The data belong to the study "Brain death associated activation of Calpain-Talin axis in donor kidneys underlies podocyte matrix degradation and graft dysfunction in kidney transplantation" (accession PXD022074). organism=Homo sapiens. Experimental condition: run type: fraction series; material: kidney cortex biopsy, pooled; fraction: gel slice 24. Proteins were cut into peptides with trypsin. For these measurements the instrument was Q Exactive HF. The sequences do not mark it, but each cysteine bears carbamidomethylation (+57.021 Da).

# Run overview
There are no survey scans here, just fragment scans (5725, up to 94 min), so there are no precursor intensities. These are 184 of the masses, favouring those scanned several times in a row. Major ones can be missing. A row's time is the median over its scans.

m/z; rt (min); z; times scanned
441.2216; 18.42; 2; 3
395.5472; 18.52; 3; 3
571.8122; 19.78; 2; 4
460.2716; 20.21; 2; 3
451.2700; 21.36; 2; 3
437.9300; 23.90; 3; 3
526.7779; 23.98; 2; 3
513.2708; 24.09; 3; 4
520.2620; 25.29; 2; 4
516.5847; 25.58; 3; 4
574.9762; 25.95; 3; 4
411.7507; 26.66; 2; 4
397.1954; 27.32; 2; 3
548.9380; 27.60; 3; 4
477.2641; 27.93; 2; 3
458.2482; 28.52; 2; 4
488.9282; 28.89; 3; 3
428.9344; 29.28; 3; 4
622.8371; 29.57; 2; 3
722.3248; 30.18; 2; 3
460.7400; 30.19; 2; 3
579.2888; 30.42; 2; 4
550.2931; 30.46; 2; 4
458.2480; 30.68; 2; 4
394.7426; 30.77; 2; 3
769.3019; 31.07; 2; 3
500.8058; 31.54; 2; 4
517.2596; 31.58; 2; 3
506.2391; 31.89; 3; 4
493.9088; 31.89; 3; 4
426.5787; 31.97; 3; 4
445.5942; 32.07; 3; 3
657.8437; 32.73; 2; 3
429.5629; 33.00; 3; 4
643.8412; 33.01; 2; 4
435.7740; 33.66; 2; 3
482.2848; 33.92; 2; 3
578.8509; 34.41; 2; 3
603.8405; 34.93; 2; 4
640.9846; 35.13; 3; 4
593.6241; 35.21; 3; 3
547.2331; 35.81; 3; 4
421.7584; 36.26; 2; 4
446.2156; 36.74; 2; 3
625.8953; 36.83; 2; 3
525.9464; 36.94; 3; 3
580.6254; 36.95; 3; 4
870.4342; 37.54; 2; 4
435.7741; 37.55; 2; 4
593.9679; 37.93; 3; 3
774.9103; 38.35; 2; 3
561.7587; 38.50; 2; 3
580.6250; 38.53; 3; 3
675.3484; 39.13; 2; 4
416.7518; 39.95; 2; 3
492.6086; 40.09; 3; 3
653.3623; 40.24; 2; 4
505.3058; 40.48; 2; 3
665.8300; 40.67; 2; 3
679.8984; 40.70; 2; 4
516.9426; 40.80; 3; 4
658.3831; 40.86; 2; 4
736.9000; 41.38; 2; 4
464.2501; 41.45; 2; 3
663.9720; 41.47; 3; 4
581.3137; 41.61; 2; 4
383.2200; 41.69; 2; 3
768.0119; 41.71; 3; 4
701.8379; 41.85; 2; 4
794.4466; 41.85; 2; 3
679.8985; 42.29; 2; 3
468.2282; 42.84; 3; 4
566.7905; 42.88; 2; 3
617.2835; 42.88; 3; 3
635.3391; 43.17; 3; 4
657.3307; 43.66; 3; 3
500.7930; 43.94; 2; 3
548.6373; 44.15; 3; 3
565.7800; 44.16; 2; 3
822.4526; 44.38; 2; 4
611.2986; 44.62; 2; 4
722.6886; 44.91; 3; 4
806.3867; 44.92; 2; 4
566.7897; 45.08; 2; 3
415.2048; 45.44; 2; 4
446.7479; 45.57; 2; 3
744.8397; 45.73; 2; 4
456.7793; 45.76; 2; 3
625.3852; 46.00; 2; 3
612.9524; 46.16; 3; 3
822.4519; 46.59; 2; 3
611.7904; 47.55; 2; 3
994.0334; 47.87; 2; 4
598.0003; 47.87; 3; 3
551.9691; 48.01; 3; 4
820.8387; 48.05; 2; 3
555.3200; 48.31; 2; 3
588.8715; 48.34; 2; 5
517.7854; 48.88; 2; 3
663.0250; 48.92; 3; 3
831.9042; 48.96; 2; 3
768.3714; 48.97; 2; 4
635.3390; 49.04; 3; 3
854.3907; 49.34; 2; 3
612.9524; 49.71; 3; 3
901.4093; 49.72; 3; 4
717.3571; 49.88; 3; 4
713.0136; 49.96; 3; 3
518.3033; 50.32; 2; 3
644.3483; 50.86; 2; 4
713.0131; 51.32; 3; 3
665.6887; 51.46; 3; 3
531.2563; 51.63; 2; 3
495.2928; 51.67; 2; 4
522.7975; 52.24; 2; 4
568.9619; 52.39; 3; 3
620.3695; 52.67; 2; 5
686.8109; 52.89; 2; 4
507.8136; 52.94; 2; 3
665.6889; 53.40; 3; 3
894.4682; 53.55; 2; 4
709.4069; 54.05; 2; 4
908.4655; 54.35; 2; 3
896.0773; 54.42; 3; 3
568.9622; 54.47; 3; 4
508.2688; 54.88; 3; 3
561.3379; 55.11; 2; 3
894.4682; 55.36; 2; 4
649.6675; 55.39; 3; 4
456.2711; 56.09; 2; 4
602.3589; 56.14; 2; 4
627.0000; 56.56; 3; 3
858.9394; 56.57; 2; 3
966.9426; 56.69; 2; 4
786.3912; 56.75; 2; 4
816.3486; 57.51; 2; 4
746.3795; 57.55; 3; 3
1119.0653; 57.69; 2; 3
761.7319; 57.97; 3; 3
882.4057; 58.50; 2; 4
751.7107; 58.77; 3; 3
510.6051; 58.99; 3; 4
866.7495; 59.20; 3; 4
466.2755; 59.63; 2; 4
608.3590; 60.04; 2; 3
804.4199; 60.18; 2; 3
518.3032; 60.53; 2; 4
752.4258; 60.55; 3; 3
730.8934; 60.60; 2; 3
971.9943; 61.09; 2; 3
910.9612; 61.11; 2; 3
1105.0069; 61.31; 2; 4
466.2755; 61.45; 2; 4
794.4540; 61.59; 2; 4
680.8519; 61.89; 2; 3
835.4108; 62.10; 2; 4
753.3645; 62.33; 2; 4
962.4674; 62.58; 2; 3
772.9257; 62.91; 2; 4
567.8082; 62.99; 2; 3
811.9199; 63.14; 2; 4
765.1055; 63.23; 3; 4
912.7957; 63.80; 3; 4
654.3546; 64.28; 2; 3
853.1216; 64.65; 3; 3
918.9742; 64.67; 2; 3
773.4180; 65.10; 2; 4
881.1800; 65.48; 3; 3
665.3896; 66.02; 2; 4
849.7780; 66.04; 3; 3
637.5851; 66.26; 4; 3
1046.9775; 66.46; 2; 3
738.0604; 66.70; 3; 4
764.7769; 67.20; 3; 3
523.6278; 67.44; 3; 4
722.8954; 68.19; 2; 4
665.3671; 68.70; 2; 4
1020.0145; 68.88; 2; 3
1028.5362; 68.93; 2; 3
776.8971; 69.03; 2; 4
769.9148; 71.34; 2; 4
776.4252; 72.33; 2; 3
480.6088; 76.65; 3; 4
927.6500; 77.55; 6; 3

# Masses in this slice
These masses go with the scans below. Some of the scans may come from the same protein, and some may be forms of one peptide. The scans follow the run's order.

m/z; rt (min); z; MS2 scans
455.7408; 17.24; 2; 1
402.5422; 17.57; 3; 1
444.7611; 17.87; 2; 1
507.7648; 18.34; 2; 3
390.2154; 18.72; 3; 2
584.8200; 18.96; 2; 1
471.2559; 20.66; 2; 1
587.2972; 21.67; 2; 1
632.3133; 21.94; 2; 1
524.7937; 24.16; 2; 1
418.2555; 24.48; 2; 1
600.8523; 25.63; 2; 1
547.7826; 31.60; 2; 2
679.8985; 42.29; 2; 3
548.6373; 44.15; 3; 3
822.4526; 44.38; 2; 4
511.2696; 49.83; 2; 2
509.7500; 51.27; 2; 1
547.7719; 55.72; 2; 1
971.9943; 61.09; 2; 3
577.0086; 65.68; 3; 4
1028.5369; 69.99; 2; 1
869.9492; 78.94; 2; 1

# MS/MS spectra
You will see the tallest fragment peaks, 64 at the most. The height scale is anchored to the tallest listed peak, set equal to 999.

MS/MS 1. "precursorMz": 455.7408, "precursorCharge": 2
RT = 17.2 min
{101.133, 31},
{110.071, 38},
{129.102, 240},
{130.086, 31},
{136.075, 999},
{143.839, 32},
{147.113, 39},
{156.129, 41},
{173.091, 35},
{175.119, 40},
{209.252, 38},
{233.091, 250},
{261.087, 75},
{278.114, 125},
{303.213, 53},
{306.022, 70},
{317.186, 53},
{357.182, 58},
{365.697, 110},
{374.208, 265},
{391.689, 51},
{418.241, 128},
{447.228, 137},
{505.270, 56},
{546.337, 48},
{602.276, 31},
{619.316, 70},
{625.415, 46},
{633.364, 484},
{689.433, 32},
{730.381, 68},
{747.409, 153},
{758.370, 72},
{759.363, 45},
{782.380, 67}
Putative peptide: YNSKDRK
Estimated confidence: very high, 99%
Could also be: -
Explained peaks: y1-H2O (129.10) | y1-NH3 (130.09) | imm(Y) (136.08) | y1 (147.11) | b2-NH3 (261.09) | b2 (278.11) | y2 (303.21) | y5(2+) (317.19) | y6-NH3(2+) (365.70) | y6(2+) (374.21) | y3 (418.24) | p-NH3(2+) (447.23) | y4 (546.34) | y5 (633.36) | y6-NH3 (730.38) | y6 (747.41)

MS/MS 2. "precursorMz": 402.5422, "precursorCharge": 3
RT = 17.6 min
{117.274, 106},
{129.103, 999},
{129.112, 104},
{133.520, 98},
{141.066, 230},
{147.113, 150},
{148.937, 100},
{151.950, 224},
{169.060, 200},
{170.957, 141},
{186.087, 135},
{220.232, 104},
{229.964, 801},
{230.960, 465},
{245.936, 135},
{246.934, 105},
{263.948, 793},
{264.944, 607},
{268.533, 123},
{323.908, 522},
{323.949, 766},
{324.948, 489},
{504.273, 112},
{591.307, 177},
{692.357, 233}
Putative peptide: ANAEKTSGSNVK
Estimated confidence: high, 90%
Could also be: -
Explained peaks: y1-H2O (129.10) | y1 (147.11) | b2-NH3 (169.06) | b2 (186.09) | y5 (504.27) | y6 (591.31) | y7 (692.36)

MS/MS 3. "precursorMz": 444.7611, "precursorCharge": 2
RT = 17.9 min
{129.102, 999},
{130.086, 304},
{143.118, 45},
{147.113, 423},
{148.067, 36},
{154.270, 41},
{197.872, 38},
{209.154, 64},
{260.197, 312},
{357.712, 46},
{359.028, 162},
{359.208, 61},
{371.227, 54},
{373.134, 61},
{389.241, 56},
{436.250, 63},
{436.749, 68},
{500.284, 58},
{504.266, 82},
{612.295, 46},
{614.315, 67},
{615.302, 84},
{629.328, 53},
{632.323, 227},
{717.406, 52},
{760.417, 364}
Putative peptide: KKQDELK
Estimated confidence: very high, 99%
Could also be: -
Explained peaks: y1-H2O (129.10) | y1-NH3 (130.09) | y1 (147.11) | y2 (260.20) | y3-H2O (371.23) | internal QDE (373.13) | y3 (389.24) | p-NH3(2+) (436.25) | p-NH3(2+)+i (436.75) | b4 (500.28) | y4 (504.27) | b5-NH3 (612.30) | y5-H2O (614.32) | y5-NH3 (615.30) | b5 (629.33) | y5 (632.32) | y6 (760.42)

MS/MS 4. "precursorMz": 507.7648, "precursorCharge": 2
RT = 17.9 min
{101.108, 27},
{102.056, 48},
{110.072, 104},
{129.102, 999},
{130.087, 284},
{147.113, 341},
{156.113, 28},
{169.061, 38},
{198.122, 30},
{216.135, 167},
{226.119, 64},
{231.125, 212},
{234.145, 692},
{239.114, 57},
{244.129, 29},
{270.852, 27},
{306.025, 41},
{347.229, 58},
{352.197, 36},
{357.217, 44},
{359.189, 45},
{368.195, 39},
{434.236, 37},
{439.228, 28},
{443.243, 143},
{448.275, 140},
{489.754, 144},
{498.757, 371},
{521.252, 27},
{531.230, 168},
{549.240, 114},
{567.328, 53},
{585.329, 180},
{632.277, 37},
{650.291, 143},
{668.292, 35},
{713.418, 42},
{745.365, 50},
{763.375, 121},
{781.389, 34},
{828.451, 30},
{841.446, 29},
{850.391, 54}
Putative peptide: EGDKHTLSK
Estimated confidence: very high, 99%
Could also be: -
Explained peaks: imm(K) (101.11) | a1 (102.06) | imm(H) (110.07) | y1-H2O (129.10) | y1-NH3 (130.09) | y1 (147.11) | b2-H2O (169.06) | y2-H2O (216.14) | y2 (234.15) | internal HT (239.11) | internal DK (244.13) | y3 (347.23) | internal HTL (352.20) | y6(2+) (357.22) | y8-H2O(2+) (434.24) | internal HTLS (439.23) | y8(2+) (443.24) | y4 (448.28) | p-H2O(2+) (498.76) | b5-H2O (549.24) | y5-H2O (567.33) | y5 (585.33) | b6-H2O (650.29) | b6 (668.29) | y6 (713.42) | b7-H2O (763.38) | b7 (781.39) | y7 (828.45) | b8-H2O (850.39)

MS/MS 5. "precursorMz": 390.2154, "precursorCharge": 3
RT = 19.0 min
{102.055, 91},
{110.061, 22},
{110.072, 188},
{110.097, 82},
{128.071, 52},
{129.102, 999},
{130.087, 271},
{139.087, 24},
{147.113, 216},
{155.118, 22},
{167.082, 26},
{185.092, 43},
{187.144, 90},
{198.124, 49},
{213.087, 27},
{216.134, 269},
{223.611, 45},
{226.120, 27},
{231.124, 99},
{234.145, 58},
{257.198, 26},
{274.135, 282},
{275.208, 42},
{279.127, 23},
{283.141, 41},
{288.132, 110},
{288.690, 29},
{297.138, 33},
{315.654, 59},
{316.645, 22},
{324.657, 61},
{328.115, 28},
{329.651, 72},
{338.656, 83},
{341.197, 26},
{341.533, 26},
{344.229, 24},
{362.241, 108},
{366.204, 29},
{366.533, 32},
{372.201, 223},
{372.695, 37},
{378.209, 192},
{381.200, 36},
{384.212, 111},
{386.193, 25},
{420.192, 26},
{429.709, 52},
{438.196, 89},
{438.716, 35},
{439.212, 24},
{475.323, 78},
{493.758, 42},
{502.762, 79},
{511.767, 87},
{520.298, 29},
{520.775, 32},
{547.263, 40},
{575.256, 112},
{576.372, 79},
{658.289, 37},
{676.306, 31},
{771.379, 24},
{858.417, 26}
Putative peptide: (+26.02)-EGDKHTLSKK
Estimated confidence: moderate, 70%
Could also be: -
Explained peaks: imm(E) (102.06) | imm(H) (110.07) | a1 (128.07) | y1-H2O (129.10) | y1-NH3 (130.09) | y1 (147.11) | a2 (185.09) | b2 (213.09) | y2-H2O (257.20) | y2 (275.21) | b5-H2O(2+) (288.13) | y5(2+) (288.69) | b5(2+) (297.14) | b3 (328.12) | b6-H2O(2+) (338.66) | y3-H2O (344.23) | y3 (362.24) | p-H2O(3+) (384.21) | b4-H2O (438.20) | b8-H2O(2+) (438.72) | y4 (475.32) | b9-H2O(2+) (502.76) | b9(2+) (511.77) | b5-H2O (575.26) | y5 (576.37) | b6-H2O (676.31)

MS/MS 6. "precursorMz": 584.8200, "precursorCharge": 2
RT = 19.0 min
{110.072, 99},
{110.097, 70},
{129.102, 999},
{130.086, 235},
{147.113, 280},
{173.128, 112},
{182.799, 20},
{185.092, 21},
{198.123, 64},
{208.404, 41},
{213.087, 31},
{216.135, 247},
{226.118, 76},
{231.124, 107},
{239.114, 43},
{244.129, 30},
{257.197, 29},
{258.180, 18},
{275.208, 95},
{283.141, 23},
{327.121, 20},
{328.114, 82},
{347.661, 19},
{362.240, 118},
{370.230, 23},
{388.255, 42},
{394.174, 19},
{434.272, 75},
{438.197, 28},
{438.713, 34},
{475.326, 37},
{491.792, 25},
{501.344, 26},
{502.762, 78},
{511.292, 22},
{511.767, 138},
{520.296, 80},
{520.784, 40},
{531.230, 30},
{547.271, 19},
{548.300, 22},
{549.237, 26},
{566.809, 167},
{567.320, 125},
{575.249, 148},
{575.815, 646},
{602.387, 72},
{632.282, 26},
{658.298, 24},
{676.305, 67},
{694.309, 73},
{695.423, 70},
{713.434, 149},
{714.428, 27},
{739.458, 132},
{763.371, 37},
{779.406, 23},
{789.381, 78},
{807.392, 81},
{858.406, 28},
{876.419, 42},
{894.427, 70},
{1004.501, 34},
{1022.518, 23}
Putative peptide: none found

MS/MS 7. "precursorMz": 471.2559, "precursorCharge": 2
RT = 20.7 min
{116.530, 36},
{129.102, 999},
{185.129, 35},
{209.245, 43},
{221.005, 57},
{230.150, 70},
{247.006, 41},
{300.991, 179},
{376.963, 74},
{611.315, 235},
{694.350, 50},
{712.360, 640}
Putative peptide: TKTTSTFR
Estimated confidence: moderate, 80%
Could also be: -
Explained peaks: b2 (230.15) | y5 (611.32) | y6-H2O (694.35) | y6 (712.36)

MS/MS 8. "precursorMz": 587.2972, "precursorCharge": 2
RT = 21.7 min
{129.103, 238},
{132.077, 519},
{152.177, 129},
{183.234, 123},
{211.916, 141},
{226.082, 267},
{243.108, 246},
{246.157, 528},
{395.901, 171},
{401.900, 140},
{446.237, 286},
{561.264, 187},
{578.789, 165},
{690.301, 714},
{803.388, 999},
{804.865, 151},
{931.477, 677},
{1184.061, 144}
Putative peptide: NQKLEDAEAR
Estimated confidence: very high, 99%
Could also be: -
Explained peaks: b2-NH3 (226.08) | b2 (243.11) | y2 (246.16) | y4 (446.24) | y5 (561.26) | p-NH3(2+) (578.79) | y6 (690.30) | y7 (803.39) | y8 (931.48)

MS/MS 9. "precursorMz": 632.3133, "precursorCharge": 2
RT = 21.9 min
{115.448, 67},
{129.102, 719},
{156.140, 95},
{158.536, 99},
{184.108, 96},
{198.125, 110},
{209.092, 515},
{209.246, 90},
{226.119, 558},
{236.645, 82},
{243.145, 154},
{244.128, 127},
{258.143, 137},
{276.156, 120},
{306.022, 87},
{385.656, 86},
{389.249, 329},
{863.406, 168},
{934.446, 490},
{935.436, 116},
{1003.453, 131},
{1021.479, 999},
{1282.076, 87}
Putative peptide: NKSATEEDTIR
Estimated confidence: high, 90%
Could also be: -
Explained peaks: b2-NH3 (226.12) | b2 (243.15) | y3 (389.25) | y7 (863.41) | y8 (934.45) | y9-H2O (1003.45) | y9 (1021.48)

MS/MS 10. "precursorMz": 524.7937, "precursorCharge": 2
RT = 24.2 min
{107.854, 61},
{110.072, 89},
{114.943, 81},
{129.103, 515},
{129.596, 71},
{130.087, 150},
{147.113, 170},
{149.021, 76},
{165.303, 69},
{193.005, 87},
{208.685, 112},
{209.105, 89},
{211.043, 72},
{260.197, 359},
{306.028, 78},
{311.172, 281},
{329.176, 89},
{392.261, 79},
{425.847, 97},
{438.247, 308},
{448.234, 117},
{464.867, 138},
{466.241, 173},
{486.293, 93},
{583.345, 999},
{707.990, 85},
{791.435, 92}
Putative peptide: (+42.01)-SKAHPPELK
Estimated confidence: very high, 99%
Could also be: -
Explained peaks: imm(H) (110.07) | y1-H2O (129.10) | y1-NH3 (130.09) | y1 (147.11) | internal AH (209.11) | y2 (260.20) | b3-H2O (311.17) | a4 (438.25) | b4-H2O (448.23) | b4 (466.24) | y4 (486.29) | y5 (583.35) | y7 (791.44)

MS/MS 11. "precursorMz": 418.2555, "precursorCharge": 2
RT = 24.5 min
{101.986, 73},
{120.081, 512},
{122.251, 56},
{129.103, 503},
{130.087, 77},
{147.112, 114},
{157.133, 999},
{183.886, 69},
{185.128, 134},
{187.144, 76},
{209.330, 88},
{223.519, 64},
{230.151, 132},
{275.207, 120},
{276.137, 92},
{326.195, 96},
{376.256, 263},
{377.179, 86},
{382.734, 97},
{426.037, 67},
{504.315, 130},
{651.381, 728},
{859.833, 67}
Putative peptide: ALFQTKK
Estimated confidence: very high, 99%
Could also be: -
Explained peaks: imm(F) (120.08) | y1-H2O (129.10) | y1-NH3 (130.09) | y1 (147.11) | a2 (157.13) | b2 (185.13) | internal TK (230.15) | y2 (275.21) | y5(2+) (326.20) | y3 (376.26) | internal FQT (377.18) | y6(2+) (382.73) | y4 (504.32) | y5 (651.38)

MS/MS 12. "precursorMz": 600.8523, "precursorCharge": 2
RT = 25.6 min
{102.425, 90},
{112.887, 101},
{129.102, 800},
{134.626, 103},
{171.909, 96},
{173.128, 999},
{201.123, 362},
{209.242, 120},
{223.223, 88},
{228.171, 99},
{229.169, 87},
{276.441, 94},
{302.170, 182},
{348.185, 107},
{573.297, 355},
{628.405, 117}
Putative peptide: TVTVKVPQKNS
Estimated confidence: high, 90%
Could also be: -
Explained peaks: a2 (173.13) | b2 (201.12) | internal VK (228.17) | b3 (302.17) | y3 (348.19) | y5 (573.30) | b6 (628.41)

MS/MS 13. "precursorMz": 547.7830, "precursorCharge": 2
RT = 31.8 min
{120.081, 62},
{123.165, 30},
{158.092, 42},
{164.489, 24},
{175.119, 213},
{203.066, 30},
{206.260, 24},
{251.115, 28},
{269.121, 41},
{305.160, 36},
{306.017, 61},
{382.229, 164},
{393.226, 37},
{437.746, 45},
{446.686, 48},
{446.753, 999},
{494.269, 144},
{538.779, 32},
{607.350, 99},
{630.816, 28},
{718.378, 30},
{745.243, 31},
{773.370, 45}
Putative peptide: SDERLTAFR
Estimated confidence: very high, 99%
Could also be: -
Explained peaks: imm(F) (120.08) | y1-NH3 (158.09) | y1 (175.12) | b2 (203.07) | y2-NH3 (305.16) | y6(2+) (382.23) | y3 (393.23) | y7-H2O(2+) (437.75) | y7(2+) (446.75) | y4 (494.27) | p-H2O(2+) (538.78) | y5 (607.35) | b7 (773.37)

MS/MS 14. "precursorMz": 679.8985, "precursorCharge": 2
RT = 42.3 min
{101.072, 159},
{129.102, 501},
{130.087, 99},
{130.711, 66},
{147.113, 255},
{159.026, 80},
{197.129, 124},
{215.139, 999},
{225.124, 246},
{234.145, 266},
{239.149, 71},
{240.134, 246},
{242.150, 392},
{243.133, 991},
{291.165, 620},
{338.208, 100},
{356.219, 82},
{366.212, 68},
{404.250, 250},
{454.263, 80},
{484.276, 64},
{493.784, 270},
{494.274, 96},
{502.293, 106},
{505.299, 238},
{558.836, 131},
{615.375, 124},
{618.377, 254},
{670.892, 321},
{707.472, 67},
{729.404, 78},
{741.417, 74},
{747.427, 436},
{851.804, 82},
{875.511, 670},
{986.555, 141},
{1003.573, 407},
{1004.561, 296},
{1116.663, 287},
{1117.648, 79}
Putative peptide: ELIQKELTIGSK
Estimated confidence: very high, 99%
Could also be: -
Explained peaks: imm(Q) (101.07) | y1-H2O (129.10) | y1-NH3 (130.09) | y1 (147.11) | a2 (215.14) | b2-H2O (225.12) | y2 (234.15) | internal IQ (242.15) | b2 (243.13) | y3 (291.17) | b3-H2O (338.21) | b3 (356.22) | y4 (404.25) | b4 (484.28) | y9-NH3(2+) (493.78) | y9(2+) (502.29) | y5 (505.30) | y10(2+) (558.84) | y11(2+) (615.38) | y6 (618.38) | p-H2O(2+) (670.89) | y7-H2O (729.40) | b6 (741.42) | y7 (747.43) | y8 (875.51) | y9-NH3 (986.56) | y9 (1003.57) | y10 (1116.66)

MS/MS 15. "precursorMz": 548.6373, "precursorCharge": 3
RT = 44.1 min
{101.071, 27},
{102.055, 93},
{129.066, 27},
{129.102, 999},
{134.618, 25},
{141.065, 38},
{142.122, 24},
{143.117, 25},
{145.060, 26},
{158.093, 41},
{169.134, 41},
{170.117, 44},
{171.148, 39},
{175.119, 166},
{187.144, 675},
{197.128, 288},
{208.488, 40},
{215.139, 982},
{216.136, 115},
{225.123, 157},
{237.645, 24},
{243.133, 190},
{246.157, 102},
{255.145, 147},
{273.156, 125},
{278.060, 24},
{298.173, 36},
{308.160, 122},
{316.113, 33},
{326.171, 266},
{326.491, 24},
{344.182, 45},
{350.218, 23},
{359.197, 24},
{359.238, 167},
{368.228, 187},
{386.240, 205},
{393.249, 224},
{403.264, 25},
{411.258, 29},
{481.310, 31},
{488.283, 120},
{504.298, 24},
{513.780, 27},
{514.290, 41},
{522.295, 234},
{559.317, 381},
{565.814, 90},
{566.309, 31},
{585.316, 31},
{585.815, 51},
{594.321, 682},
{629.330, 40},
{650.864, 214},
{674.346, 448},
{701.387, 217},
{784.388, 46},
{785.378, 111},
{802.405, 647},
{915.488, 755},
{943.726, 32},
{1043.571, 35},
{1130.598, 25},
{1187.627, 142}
Putative peptide: ELTIGSKLQDAEIAR
Estimated confidence: very high, 99%
Could also be: -
Explained peaks: imm(Q) (101.07) | a1 (102.06) | internal GS (145.06) | y1-NH3 (158.09) | y1 (175.12) | a2 (215.14) | internal SK (216.14) | b2-H2O (225.12) | b2 (243.13) | y2 (246.16) | internal GSK-H2O (255.15) | internal GSK (273.16) | internal DAE (316.11) | b3-H2O (326.17) | b3 (344.18) | y3 (359.24) | internal IGSK (386.24) | y4 (488.28) | y9-NH3(2+) (513.78) | b5 (514.29) | y9(2+) (522.30) | y5 (559.32) | y10(2+) (565.81) | y11-H2O(2+) (585.32) | y11-NH3(2+) (585.82) | y11(2+) (594.32) | y12(2+) (650.86) | y6 (674.35) | y13(2+) (701.39) | y7-H2O (784.39) | y7-NH3 (785.38) | y7 (802.41) | y8 (915.49) | y11 (1187.63)

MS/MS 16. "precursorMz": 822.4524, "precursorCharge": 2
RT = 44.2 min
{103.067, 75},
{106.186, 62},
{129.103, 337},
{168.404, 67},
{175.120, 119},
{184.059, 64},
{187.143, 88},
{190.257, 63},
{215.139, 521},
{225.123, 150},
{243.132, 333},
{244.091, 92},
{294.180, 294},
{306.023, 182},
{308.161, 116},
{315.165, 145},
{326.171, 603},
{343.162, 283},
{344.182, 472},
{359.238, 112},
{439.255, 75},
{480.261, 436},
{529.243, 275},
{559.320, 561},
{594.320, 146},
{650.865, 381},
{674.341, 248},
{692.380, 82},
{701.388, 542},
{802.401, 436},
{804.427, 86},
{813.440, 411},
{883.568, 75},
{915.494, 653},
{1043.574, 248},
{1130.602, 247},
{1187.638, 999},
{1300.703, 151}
The same neutral mass as scan 15, at another charge and at about the same time. Recurring here: that scan's y5, y6, y7, y8, y11, y11(2+), y12(2+) and y13(2+).
Putative peptide: ELTIGSKLQDAEIAR
Estimated confidence: very high, 99%
Could also be: -
Explained peaks: y1 (175.12) | a2 (215.14) | b2-H2O (225.12) | b2 (243.13) | internal QD (244.09) | b3-H2O (326.17) | b3 (344.18) | y3 (359.24) | b4-H2O (439.26) | y5 (559.32) | y11(2+) (594.32) | y12(2+) (650.87) | y6 (674.34) | y13-H2O(2+) (692.38) | y13(2+) (701.39) | y7 (802.40) | p-H2O(2+) (813.44) | y8 (915.49) | y9 (1043.57) | y10 (1130.60) | y11 (1187.64) | y12 (1300.70)

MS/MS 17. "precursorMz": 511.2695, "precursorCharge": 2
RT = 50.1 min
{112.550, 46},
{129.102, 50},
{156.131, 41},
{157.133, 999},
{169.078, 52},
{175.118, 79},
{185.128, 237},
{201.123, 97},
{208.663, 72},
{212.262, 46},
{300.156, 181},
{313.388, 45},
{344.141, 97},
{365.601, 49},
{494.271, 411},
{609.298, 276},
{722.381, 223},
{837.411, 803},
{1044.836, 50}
Putative peptide: ALDIDFATR
Estimated confidence: very high, 99%
Could also be: -
Explained peaks: a2 (157.13) | y1 (175.12) | b2 (185.13) | b3 (300.16) | y4 (494.27) | y5 (609.30) | y6 (722.38) | y7 (837.41)

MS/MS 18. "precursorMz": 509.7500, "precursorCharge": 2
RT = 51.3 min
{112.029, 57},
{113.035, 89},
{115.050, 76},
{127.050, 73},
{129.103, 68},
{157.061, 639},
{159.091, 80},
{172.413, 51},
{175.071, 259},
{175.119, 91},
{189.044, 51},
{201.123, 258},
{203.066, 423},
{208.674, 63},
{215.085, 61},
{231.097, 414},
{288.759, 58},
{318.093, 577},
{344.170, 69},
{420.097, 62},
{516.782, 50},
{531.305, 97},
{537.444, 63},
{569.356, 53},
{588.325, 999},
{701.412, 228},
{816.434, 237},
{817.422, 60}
Putative peptide: SDDLGGLWR
Estimated confidence: very high, 99%
Could also be: -
Explained peaks: internal GG (115.05) | imm(W) (159.09) | a2 (175.07) | y1 (175.12) | b2 (203.07) | b3 (318.09) | y2-NH3 (344.17) | y4 (531.31) | y5 (588.33) | y6 (701.41) | y7 (816.43)

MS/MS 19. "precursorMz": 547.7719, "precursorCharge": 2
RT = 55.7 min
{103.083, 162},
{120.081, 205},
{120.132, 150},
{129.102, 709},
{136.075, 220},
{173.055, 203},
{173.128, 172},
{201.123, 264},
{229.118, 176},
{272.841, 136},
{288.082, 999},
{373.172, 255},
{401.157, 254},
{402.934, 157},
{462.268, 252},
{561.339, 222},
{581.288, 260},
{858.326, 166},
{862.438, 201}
Putative peptide: DGDILGKYVD
Estimated confidence: high, 90%
Could also be: -
Explained peaks: imm(Y) (136.08) | b2 (173.06) | b3 (288.08) | internal LGKY (462.27) | y5 (581.29) | b8 (862.44)

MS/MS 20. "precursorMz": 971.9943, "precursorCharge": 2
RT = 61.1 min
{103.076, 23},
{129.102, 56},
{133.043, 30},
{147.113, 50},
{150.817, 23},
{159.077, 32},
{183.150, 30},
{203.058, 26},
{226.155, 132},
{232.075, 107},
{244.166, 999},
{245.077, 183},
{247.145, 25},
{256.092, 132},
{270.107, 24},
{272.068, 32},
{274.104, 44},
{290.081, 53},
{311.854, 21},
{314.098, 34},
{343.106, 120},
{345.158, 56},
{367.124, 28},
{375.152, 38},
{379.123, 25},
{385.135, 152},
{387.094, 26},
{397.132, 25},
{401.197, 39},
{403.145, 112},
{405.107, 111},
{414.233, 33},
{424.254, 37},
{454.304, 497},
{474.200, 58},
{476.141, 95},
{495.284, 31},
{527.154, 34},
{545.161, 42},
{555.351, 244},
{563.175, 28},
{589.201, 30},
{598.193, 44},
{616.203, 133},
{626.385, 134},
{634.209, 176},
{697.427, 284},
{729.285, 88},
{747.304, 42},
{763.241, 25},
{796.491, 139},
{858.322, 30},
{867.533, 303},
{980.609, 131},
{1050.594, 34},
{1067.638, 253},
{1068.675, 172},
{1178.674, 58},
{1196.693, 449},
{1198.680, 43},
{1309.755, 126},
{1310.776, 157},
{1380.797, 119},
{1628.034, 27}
Putative peptide: GTDECAIESIAVAATPIPK
Estimated confidence: very high, 99%
Could also be: -
Explained peaks: y1-H2O (129.10) | imm(C(cam)) (133.04) | y1 (147.11) | b2 (159.08) | y2-H2O (226.16) | internal CA (232.08) | y2 (244.17) | internal DE (245.08) | b3-H2O (256.09) | internal EC-H2O (272.07) | b3 (274.10) | internal EC (290.08) | internal CAI (345.16) | a4 (375.15) | b4-H2O (385.14) | internal DEC-H2O (387.09) | b4 (403.15) | internal DEC (405.11) | y4 (454.30) | internal ECAI (474.20) | b5-H2O (545.16) | y5 (555.35) | b5 (563.18) | b6-H2O (616.20) | y6 (626.39) | b6 (634.21) | y7 (697.43) | b7-H2O (729.29) | b7 (747.30) | y8 (796.49) | b8-H2O (858.32) | y9 (867.53) | y10 (980.61) | y11 (1067.64) | y12-H2O (1178.67) | y12 (1196.69) | y13 (1309.76) | y14 (1380.80)

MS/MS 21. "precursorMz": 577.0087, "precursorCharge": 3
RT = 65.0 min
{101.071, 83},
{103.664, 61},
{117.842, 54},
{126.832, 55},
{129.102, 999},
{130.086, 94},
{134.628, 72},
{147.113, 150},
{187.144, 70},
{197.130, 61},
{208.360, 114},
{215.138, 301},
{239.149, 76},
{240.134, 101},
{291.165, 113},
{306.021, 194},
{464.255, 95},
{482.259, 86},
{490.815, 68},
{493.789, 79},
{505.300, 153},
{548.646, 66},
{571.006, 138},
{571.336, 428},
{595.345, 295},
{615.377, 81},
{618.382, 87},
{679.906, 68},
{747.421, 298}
Relative to scan 14, the neutral mass is about 370.22 Da heavier. Shared peaks include that scan's y1, y3, y5, y6, y7 and y11(2+).
Putative peptide: ELKELIQKELTIGSK
Estimated confidence: very high, 99%
Could also be: -
Explained peaks: imm(Q) (101.07) | y1-H2O (129.10) | y1-NH3 (130.09) | y1 (147.11) | a2 (215.14) | y3 (291.17) | b4-H2O (482.26) | y9-NH3(2+) (493.79) | y5 (505.30) | p-H2O(3+) (571.01) | p-NH3(3+) (571.34) | b5-H2O (595.35) | y11(2+) (615.38) | y6 (618.38) | y12(2+) (679.91) | y7 (747.42)

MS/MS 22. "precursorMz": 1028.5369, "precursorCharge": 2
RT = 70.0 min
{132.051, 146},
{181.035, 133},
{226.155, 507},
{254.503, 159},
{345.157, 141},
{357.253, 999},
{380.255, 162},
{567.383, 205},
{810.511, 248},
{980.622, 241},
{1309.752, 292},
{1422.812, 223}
Against scan 20, the neutral mass is about 113.09 Da heavier. Moved by the same mass: that scan's y2 to 357.25 (y3 here), y4 to 567.38 (y5 here), y7 to 810.51 (y8 here), y9 to 980.62 (y10 here), y12 to 1309.75 (y13 here).
Putative peptide: GTDECAIESIAVAATPIPKL
Estimated confidence: high, 90%
Could also be: -
Explained peaks: internal PK (226.16) | y3 (357.25) | y5 (567.38) | y8 (810.51) | y10 (980.62) | y13 (1309.75)

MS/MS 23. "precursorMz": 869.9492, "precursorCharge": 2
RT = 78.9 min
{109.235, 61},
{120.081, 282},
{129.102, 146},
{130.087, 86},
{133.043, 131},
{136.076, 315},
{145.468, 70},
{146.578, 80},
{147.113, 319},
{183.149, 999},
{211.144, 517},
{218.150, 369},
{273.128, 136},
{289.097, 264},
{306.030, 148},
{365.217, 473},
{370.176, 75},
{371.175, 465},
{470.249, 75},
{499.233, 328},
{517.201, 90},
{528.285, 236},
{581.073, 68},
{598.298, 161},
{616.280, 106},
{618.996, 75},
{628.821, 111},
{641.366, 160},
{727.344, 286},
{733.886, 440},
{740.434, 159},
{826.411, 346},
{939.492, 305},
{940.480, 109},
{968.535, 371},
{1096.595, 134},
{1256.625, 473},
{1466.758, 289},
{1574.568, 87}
Putative peptide: (+42.01)-MVPLCQVEVLYFAK
Estimated confidence: very high, 99%
Could also be: -
Explained peaks: imm(F) (120.08) | y1-H2O (129.10) | y1-NH3 (130.09) | imm(C(cam)) (133.04) | imm(Y) (136.08) | y1 (147.11) | internal PL-CO (183.15) | internal PL (211.14) | y2 (218.15) | b2 (273.13) | internal CQ (289.10) | y3 (365.22) | b3 (370.18) | internal PLC (371.18) | internal PLCQ (499.23) | y4 (528.29) | internal PLCQV (598.30) | y10(2+) (628.82) | y5 (641.37) | internal PLCQVE (727.34) | y12(2+) (733.89) | y6 (740.43) | y8 (968.54) | y9 (1096.60) | y10 (1256.63) | y12 (1466.76)

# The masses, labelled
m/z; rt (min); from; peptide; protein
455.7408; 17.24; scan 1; YNSKDRK; AZGP1
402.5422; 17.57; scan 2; ANAEKTSGSNVK; ATP5F1E
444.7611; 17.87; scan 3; KKQDELK; ATP5ME
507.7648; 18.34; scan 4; EGDKHTLSK; S100A6
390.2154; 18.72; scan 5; (+26.02)-EGDKHTLSKK (uncertain); S100A6, if the peptide is right
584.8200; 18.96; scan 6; unknown; -
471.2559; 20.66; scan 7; TKTTSTFR (uncertain); RBP2, if the peptide is right
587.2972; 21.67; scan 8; NQKLEDAEAR; MIEF1
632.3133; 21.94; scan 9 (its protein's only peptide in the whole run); NKSATEEDTIR; LYRM2 (rests on one peptide)
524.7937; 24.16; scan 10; (+42.01)-SKAHPPELK; SNRPGP15 (or a close relative)
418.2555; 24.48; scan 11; ALFQTKK; TST
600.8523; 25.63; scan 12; TVTVKVPQKNS; ALDH2
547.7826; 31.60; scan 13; SDERLTAFR; NDUFB1
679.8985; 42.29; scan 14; ELIQKELTIGSK; S100A6
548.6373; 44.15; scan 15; ELTIGSKLQDAEIAR; S100A6
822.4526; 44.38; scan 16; ELTIGSKLQDAEIAR; S100A6
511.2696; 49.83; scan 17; ALDIDFATR; RBP2
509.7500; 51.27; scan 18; SDDLGGLWR; FMO1
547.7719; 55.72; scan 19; DGDILGKYVD; HSPE1
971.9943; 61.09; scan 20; GTDECAIESIAVAATPIPK; CTSC
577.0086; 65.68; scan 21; ELKELIQKELTIGSK; S100A6
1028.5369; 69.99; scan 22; GTDECAIESIAVAATPIPKL; CTSC
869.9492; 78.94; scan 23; (+42.01)-MVPLCQVEVLYFAK; MOCS2

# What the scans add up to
- Scans 4, 14, 15, 16 and 21: 4 peptides of Protein S100-A6 (S100A6, P06703). These scans cover residues 23-31 and 33-55 of its 90 residues. Scan 5 may belong here too.
- Scans 20 and 22: 2 peptides of Dipeptidyl peptidase 1 (CTSC, P53634). These scans cover residues 444-463 of its 463 residues.